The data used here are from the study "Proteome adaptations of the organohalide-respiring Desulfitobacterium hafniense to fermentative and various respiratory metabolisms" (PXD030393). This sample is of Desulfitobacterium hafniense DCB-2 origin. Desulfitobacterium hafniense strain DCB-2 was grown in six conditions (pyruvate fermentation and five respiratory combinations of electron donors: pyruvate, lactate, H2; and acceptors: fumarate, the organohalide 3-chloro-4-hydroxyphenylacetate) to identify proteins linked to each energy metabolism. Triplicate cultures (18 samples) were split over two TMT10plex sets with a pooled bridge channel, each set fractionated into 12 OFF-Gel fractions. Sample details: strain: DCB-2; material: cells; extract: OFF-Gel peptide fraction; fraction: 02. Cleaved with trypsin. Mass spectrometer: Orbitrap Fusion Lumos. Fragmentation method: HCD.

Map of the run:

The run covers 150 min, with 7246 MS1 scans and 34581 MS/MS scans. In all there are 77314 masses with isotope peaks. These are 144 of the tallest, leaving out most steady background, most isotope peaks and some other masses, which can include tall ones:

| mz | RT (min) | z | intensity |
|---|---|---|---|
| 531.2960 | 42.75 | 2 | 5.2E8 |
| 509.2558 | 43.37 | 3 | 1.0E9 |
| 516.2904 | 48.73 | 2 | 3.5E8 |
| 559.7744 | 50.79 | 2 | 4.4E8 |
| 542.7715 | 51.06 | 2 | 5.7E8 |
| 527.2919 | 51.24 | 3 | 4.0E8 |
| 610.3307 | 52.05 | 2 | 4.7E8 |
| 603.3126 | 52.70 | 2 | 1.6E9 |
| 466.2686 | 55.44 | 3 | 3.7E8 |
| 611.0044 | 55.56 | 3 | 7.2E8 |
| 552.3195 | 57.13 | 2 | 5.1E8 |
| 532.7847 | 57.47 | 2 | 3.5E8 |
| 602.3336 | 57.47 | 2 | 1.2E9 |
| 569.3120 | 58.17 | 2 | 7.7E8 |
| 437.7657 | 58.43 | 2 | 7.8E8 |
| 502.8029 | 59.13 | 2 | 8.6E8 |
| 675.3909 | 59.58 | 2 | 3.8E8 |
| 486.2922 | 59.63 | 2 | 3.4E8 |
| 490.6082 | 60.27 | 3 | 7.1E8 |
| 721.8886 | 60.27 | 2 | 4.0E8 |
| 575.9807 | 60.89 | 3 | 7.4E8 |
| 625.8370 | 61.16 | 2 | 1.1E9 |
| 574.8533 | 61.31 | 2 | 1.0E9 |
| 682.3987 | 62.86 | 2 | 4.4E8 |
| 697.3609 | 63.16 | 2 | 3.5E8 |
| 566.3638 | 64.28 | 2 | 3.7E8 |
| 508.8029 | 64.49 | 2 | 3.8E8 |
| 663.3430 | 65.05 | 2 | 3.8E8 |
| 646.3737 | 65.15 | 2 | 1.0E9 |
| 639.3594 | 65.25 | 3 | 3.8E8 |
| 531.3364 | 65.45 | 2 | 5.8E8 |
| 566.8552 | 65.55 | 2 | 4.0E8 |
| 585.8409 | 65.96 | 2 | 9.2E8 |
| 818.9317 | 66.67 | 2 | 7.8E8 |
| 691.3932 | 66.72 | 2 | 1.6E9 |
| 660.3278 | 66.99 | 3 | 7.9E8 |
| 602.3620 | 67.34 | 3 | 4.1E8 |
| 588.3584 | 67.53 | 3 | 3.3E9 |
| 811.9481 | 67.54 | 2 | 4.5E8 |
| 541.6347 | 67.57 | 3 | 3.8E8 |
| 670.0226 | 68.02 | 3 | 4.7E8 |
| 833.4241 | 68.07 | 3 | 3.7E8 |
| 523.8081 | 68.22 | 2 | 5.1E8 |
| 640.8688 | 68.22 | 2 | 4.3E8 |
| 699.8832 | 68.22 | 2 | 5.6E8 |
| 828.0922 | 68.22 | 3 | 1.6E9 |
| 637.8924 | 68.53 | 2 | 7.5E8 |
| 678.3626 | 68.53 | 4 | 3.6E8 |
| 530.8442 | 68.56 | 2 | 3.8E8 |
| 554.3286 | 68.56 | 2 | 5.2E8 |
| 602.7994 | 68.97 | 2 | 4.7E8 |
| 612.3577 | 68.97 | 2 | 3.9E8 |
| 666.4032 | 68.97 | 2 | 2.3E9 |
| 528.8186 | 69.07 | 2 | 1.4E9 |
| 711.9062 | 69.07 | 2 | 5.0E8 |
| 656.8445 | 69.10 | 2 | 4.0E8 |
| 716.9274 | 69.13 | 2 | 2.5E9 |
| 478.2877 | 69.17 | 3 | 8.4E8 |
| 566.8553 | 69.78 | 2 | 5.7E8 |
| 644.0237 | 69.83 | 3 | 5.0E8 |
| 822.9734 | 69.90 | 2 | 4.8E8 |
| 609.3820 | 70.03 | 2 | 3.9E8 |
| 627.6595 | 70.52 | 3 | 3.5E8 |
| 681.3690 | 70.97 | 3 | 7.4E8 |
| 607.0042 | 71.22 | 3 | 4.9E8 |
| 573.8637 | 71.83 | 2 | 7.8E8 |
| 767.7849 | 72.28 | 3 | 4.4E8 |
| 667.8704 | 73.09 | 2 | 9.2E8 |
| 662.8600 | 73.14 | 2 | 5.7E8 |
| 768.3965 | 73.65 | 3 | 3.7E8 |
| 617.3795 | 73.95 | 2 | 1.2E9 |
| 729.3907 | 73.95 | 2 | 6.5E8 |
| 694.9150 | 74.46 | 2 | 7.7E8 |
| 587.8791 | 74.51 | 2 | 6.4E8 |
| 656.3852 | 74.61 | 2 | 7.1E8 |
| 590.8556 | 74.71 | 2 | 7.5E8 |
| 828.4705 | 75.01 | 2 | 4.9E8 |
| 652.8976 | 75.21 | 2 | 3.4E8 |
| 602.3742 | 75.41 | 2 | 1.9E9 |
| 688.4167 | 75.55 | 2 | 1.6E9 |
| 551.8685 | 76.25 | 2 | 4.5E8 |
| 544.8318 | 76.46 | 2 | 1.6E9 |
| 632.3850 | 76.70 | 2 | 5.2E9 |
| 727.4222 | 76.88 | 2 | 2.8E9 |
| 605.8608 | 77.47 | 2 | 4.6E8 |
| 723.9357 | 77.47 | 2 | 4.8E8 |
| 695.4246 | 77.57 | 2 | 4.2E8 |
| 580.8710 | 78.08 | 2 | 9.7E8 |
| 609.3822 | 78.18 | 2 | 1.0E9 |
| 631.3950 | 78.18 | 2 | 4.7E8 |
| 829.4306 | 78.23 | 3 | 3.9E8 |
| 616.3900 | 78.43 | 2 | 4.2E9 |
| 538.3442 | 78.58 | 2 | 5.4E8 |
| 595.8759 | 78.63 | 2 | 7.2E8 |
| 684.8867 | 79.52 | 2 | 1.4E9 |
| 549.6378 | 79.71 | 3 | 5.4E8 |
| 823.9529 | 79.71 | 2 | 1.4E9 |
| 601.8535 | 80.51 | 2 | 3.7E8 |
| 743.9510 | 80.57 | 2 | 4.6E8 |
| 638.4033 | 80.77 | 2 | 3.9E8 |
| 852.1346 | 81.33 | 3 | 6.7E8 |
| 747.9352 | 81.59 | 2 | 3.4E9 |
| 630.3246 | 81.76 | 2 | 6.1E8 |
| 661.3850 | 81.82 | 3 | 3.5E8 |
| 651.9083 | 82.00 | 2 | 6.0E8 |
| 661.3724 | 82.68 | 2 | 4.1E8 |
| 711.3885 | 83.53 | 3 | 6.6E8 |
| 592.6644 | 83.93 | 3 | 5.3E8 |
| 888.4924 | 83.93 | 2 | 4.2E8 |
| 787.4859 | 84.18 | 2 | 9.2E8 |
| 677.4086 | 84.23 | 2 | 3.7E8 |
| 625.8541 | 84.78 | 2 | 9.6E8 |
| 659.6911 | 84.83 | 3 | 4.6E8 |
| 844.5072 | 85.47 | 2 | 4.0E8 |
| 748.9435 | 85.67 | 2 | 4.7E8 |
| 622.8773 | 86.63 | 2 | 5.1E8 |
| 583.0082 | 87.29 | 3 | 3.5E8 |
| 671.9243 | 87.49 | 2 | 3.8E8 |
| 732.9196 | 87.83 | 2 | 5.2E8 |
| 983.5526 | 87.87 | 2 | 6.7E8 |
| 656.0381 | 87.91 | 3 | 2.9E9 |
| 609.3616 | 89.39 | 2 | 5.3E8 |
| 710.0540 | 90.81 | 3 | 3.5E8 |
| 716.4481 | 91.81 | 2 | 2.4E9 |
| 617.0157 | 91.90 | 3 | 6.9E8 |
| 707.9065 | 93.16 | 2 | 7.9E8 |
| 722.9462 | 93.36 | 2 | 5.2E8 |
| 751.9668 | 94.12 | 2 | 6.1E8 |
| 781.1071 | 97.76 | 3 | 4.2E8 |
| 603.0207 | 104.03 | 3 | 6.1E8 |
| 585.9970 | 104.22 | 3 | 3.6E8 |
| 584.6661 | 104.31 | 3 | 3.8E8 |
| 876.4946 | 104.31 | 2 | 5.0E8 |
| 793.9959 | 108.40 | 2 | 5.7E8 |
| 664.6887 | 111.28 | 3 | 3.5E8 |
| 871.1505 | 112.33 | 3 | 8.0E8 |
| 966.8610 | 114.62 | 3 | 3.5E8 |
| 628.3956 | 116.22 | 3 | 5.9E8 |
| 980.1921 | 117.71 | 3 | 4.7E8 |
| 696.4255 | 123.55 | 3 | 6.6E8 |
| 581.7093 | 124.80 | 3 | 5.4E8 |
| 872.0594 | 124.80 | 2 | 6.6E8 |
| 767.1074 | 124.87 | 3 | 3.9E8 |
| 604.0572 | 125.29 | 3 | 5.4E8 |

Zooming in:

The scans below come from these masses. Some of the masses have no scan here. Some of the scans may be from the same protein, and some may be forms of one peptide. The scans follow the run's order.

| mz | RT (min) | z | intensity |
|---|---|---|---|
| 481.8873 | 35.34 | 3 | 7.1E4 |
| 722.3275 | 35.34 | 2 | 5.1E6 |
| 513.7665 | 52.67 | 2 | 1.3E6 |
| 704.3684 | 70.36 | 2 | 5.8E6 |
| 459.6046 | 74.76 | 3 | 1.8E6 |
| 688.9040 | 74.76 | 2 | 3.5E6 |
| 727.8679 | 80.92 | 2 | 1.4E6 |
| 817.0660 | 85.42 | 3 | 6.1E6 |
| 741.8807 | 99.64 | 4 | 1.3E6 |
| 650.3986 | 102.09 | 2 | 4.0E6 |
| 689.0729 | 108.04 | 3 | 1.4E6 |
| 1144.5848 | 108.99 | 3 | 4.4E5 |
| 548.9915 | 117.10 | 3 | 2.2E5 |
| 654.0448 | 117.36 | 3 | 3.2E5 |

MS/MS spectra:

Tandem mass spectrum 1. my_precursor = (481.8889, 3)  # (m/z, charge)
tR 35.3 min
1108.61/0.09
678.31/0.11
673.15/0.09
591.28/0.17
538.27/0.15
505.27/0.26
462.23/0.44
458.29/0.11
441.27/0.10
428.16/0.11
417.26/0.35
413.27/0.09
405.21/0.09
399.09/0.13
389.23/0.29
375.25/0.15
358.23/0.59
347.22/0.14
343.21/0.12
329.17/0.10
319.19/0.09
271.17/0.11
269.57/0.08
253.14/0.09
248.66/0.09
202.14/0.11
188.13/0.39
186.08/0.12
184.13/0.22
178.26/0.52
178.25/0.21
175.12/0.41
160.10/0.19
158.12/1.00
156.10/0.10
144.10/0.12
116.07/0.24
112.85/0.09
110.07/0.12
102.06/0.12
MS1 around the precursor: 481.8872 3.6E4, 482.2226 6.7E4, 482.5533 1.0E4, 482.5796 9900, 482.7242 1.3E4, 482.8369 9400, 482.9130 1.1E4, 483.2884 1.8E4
ID: (+229.16)-AGM(+15.99)M(+15.99)NSEGTER, probability 0.99
Annotated peaks: {"b2": 358.23, "y4": 462.23, "y1": 175.12, "b3": 505.27, "y5": 591.28, "Imm-E": 102.06, "y6": 678.31, "b3-CH4SO": 441.27, "y3": 405.21}

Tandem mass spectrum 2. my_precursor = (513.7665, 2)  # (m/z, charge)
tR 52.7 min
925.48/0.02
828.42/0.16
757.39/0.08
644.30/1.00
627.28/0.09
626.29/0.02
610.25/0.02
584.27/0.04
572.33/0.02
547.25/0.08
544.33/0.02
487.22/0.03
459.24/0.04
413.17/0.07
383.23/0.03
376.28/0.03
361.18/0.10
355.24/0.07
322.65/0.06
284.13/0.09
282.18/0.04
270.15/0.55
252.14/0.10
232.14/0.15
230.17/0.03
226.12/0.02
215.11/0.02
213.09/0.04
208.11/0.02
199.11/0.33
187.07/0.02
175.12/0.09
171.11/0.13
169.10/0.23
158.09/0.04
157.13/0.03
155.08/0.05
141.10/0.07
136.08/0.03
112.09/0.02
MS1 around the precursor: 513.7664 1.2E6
ID: TPAIPGEEGR, probability 0.99
Annotated peaks: {"y6": 644.30, "b3": 270.15, "b2": 199.11, "internal PA": 169.10, "y8": 828.42, "y2": 232.14, "a2": 171.11, "b3-H2O": 252.14, "y3": 361.18, "internal PGE": 284.13, "y1": 175.12, "y6-NH3": 627.28, "y5": 547.25, "y7": 757.39, "internal PA-CO": 141.10, "a4": 355.24, "internal PGEE": 413.17, "y6²⁺": 322.65, "internal PG": 155.08, "internal PAI": 282.18, "y1-NH3": 158.09, "b4": 383.23, "y6-H2O": 626.29, "Imm-R-NH3": 112.09, "y9": 925.48, "internal GE": 187.07, "y2-NH3": 215.11}

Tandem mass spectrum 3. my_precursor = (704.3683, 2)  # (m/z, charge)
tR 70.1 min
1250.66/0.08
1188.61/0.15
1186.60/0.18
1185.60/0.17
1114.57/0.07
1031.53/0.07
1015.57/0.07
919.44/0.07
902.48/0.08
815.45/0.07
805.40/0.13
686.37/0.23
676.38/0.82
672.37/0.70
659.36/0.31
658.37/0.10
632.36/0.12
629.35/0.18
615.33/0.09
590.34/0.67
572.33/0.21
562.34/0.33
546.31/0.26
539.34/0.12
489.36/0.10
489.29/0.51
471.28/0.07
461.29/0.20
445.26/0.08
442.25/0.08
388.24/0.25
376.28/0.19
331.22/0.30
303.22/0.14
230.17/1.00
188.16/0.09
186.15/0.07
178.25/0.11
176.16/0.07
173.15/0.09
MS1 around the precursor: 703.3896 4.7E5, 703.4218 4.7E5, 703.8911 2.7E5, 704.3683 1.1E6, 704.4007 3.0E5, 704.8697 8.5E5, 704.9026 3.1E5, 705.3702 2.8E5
ID: (+229.16)-M(+15.99)ESFEYK(+229.16), probability 0.90
Annotated peaks: {"tag ion": 230.17, "parent-CH4SO²⁺": 672.37, "y1": 376.28, "b5-CH4SO": 805.40, "y2": 539.34, "y5": 902.48, "b2-CH4SO": 442.25, "y6": 1031.53, "y4": 815.45}

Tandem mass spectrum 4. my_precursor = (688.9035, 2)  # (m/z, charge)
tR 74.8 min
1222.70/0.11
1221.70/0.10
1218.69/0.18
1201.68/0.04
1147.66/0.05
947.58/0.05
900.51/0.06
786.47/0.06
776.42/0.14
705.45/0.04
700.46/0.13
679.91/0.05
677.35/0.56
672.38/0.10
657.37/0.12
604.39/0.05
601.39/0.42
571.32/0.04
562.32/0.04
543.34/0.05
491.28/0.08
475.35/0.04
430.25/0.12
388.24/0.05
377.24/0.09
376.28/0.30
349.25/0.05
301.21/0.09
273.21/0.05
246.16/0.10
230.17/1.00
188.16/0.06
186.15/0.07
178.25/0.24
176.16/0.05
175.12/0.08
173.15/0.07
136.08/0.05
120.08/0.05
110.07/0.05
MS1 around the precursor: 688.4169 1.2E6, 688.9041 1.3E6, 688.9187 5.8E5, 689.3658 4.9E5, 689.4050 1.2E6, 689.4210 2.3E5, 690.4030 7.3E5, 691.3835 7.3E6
ID: (+229.16)-FNADVPQK(+229.16), probability 0.99
Annotated peaks: {"tag ion": 230.17, "b4": 677.35, "y3": 601.39, "y1": 376.28, "b5": 776.42, "y4": 700.46, "b1": 377.24, "b2": 491.28, "a1": 349.25, "Imm-F": 120.08, "b3": 562.32}

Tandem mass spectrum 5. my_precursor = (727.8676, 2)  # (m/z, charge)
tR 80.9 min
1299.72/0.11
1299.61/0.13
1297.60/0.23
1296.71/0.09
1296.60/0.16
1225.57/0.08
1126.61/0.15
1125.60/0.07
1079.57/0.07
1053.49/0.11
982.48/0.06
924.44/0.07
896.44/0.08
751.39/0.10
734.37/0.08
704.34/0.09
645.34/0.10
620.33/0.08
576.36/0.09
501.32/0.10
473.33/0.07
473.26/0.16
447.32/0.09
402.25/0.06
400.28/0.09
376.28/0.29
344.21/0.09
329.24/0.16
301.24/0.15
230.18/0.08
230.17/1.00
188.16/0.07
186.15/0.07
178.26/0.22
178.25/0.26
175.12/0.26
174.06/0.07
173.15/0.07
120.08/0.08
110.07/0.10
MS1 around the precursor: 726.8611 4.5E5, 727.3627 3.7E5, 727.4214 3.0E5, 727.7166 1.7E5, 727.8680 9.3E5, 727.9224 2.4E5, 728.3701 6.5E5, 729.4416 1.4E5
ID: no peptide assigned

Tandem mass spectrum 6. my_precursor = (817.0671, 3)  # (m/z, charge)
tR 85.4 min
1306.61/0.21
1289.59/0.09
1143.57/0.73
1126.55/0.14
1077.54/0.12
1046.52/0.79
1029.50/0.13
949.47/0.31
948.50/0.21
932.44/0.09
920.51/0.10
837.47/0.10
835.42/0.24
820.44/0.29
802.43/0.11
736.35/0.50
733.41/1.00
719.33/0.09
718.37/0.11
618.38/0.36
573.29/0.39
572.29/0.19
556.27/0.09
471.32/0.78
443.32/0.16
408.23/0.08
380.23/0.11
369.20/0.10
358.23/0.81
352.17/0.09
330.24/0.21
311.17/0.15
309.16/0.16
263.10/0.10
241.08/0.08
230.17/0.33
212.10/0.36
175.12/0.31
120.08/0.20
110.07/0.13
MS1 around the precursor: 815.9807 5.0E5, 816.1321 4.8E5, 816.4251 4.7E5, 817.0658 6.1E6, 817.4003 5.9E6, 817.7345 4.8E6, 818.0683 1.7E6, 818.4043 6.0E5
ID: (+229.16)-QIFDSQENDPPNVYGFGHR, probability 0.99
Annotated peaks: {"b4": 733.41, "b1": 358.23, "y9": 1046.52, "b2": 471.32, "y10": 1143.57, "y6": 736.35, "y5": 573.29, "b3": 618.38, "internal PN": 212.10, "tag ion": 230.17, "y1": 175.12, "y8": 949.47, "b5": 820.44, "y7": 835.42, "a1": 330.24, "b9": 1306.61, "b6": 948.50, "Imm-F": 120.08, "y10²⁺": 572.29, "internal PPN": 309.16, "a2": 443.32, "internal PNV": 311.17, "y10-NH3": 1126.55, "y9-NH3": 1029.50, "Imm-H": 110.07, "b7": 1077.54, "b5-H2O": 802.43, "y3": 369.20, "internal FD": 263.10, "a6": 920.51, "y3-NH3": 352.17, "b9-NH3": 1289.59, "y8-NH3": 932.44, "y5-NH3": 556.27, "y6-NH3": 719.33, "internal PPNV": 408.23}

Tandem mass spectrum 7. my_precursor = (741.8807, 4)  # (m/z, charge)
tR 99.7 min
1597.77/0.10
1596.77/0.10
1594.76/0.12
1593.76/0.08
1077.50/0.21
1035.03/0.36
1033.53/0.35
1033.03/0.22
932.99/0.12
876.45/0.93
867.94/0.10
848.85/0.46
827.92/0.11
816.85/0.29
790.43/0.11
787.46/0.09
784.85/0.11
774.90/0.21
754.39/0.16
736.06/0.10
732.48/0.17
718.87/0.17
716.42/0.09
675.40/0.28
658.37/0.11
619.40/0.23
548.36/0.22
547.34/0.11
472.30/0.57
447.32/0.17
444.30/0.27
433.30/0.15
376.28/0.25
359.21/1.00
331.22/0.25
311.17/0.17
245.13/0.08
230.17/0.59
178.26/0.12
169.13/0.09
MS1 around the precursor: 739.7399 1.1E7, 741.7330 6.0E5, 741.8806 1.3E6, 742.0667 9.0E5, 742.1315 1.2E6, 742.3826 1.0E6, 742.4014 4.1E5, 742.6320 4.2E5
ID: (+229.16)-EAM(+15.99)HQTTM(+31.99)GMDADPVNLLLATAK(+229.16), probability 0.15; alternatively (+229.16)-EAM(+15.99)HQTTMGM(+31.99)DADPVNLLLATAK(+229.16), probability 0.15; alternatively (+229.16)-EAMHQTTM(+31.99)GM(+15.99)DADPVNLLLATAK(+229.16), probability 0.05
Annotated peaks for the first candidate: {"b1": 359.21, "tag ion": 230.17, "b13²⁺": 848.85, "y1": 376.28, "a1": 331.22, "y4": 619.40, "y3": 548.36, "internal PVN": 311.17, "y2": 447.32, "y5": 732.48}

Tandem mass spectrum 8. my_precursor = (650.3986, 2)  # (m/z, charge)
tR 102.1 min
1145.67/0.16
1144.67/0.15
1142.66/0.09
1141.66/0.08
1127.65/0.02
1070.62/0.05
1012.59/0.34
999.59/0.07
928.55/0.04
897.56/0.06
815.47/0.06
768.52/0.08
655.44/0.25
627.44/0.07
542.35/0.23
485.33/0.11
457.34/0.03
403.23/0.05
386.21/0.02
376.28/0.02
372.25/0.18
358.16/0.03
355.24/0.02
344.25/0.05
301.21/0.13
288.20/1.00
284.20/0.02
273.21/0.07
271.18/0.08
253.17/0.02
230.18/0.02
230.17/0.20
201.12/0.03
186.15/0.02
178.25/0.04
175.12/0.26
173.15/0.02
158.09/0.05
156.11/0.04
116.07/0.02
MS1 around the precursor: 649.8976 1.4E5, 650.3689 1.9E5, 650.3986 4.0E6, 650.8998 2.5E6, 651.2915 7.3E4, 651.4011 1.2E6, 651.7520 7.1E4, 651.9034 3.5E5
ID: (+229.16)-AALGLIEDIR, probability 0.99
Annotated peaks: {"y2": 288.20, "b8": 1012.59, "y1": 175.12, "b5": 655.44, "b4": 542.35, "tag ion": 230.17, "b2": 372.25, "b1": 301.21, "b3": 485.33, "b6": 768.52, "y2-NH3": 271.18, "y9": 999.59, "a1": 273.21, "a5": 627.44, "b7": 897.56, "y7": 815.47, "y3": 403.23, "a2": 344.25, "y1-NH3": 158.09, "y8": 928.55, "internal IED": 358.16, "a3": 457.34, "internal LGL": 284.20, "y3-NH3": 386.21, "internal ALGL": 355.24}

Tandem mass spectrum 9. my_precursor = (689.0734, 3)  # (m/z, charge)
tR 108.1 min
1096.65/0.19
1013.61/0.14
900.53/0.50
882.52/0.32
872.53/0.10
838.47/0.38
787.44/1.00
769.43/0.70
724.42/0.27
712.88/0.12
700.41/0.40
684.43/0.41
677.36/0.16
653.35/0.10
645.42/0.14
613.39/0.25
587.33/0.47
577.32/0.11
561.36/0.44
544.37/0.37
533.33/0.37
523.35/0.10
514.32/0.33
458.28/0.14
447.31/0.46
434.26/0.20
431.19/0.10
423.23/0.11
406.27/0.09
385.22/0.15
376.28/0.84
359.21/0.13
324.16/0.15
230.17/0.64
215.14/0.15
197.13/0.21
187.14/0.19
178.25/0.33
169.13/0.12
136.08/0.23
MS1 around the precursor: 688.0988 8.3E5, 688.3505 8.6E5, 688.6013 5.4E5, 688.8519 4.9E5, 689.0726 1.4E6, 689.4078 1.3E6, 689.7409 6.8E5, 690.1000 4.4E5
ID: (+229.16)-EVELSIITINYNAK(+229.16), probability 0.99
Annotated peaks: {"b5": 787.44, "y1": 376.28, "b5-H2O": 769.43, "tag ion": 230.17, "b6": 900.53, "b3": 587.33, "y2": 447.31, "y3": 561.36, "b4": 700.41, "y5": 838.47, "b6-H2O": 882.52, "y4": 724.42, "Imm-Y": 136.08, "internal IT-H2O": 197.13, "b8-H2O": 1096.65, "internal IT-CO": 187.14, "internal IT": 215.14, "b2": 458.28, "b7": 1013.61, "b1": 359.21, "a6": 872.53}

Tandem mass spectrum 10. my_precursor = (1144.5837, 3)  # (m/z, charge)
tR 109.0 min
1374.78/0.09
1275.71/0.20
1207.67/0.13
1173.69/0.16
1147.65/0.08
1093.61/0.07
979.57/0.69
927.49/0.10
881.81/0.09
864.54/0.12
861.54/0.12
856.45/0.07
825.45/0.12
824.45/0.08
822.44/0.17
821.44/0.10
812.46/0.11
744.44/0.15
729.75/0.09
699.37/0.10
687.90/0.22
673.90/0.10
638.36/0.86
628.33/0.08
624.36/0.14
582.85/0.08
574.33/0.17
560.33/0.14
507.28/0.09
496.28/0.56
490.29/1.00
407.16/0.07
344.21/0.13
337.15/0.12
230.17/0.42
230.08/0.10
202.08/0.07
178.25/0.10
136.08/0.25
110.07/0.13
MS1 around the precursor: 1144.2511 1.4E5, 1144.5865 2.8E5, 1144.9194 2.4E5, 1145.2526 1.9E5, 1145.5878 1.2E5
ID: none found

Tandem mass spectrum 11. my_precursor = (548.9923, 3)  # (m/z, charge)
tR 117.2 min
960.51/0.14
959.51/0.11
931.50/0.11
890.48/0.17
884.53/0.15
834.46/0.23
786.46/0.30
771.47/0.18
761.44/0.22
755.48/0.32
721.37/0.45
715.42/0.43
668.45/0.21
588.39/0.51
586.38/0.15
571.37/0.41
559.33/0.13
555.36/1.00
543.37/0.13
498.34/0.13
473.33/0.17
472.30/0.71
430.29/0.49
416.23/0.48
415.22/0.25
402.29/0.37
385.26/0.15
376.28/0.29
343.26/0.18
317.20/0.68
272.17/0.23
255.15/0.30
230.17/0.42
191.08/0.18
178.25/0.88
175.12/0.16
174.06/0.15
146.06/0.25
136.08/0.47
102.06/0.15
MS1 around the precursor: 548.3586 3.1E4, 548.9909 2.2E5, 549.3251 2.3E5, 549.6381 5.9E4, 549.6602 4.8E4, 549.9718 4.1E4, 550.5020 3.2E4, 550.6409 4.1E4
ID: (+229.16)-LEVW(+3.99)ESLGIIPR, probability 0.90
Annotated peaks: {"y5": 555.36, "b2": 472.30, "tag ion": 230.17, "b3": 571.37, "y7": 755.48, "y2-NH3": 255.15, "y2": 272.17, "b4": 761.44, "y6": 668.45, "b1": 343.26, "b5": 890.48, "y1": 175.12, "y3": 385.26, "Imm-E": 102.06, "a3": 543.37, "y4": 498.34, "b6-H2O": 959.51}

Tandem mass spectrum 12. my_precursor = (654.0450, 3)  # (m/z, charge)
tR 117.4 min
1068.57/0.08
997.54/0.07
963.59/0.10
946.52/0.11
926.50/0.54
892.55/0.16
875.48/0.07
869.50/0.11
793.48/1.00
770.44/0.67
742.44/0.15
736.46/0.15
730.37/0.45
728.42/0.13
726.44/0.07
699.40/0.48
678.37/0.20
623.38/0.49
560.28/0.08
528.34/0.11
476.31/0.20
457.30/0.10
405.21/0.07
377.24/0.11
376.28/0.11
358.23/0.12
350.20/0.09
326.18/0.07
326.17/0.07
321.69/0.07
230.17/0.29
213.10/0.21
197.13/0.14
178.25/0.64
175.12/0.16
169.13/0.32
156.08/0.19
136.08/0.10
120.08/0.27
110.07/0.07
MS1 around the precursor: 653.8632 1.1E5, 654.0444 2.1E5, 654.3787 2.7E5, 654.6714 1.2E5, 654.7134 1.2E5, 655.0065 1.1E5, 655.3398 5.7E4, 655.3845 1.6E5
ID: (+229.16)-FVFIGVAAPVPVQ(+0.98)TER, probability 0.95
Annotated peaks: {"b5": 793.48, "y8": 926.50, "b3": 623.38, "y6": 730.37, "internal PV-CO": 169.13, "tag ion": 230.17, "Imm-F": 120.08, "b2": 476.31, "y1": 175.12, "b6": 892.55, "b4": 736.46, "internal PV": 197.13, "b1": 377.24, "b7": 963.59, "y10": 1068.57, "y3": 405.21, "y9": 997.54, "internal PVQ(+0.98)": 326.17}

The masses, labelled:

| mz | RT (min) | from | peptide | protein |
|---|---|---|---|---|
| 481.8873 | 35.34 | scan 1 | (+229.16)-AGM(+15.99)M(+15.99)NSEGTER | Carbon monoxide dehydrogenase (B8FX59) |
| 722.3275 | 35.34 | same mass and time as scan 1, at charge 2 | (+229.16)-AGM(+15.99)M(+15.99)NSEGTER | Carbon monoxide dehydrogenase (B8FX59) |
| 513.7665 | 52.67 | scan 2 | TPAIPGEEGR | Oxidoreductase domain protein (B8FWK6) |
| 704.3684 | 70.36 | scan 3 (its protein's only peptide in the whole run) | (+229.16)-M(+15.99)ESFEYK(+229.16) | DUF4177 domain-containing protein (B8FRY8) (rests on one peptide) |
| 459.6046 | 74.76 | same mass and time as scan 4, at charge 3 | (+229.16)-FNADVPQK(+229.16) | Cupin 2 conserved barrel domain protein (B8FVI4) |
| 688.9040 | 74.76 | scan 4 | (+229.16)-FNADVPQK(+229.16) | Cupin 2 conserved barrel domain protein (B8FVI4) |
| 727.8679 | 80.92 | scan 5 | no label | - |
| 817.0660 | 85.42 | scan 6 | (+229.16)-QIFDSQENDPPNVYGFGHR | Oxidoreductase domain protein (B8FWK6) |
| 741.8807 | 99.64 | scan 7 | (+229.16)-EAM(+15.99)HQTTM(+31.99)GMDADPVNLLLATAK(+229.16) (only a guess) | Carbon monoxide dehydrogenase (B8FX59), if the peptide is right |
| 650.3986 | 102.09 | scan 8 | (+229.16)-AALGLIEDIR | Carbon monoxide dehydrogenase (B8FX59) |
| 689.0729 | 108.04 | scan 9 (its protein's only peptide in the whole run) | (+229.16)-EVELSIITINYNAK(+229.16) | Glycosyl transferase family 2 (B8FWH8) (rests on one peptide) |
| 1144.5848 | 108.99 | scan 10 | no label | - |
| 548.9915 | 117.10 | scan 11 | (+229.16)-LEVW(+3.99)ESLGIIPR | Carbon monoxide dehydrogenase (B8FX59) |
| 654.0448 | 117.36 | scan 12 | (+229.16)-FVFIGVAAPVPVQ(+0.98)TER | Cupin 2 conserved barrel domain protein (B8FVI4) |

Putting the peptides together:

- Scans 1, 8 and 11: 3 peptides of Carbon monoxide dehydrogenase (Dhaf_0882, B8FX59). These scans cover residues 171-182, 483-493 and 616-625 of its 635 residues. Scan 7 may belong here too.
- Scans 2 and 6: 2 peptides of Oxidoreductase domain protein (Dhaf_4503, B8FWK6). These scans cover residues 278-296 and 311-320 of its 345 residues.
- Scans 4 and 12: 2 peptides of Cupin 2 conserved barrel domain protein (Dhaf_4381, B8FVI4). These scans cover residues 14-21 and 99-114 of its 117 residues.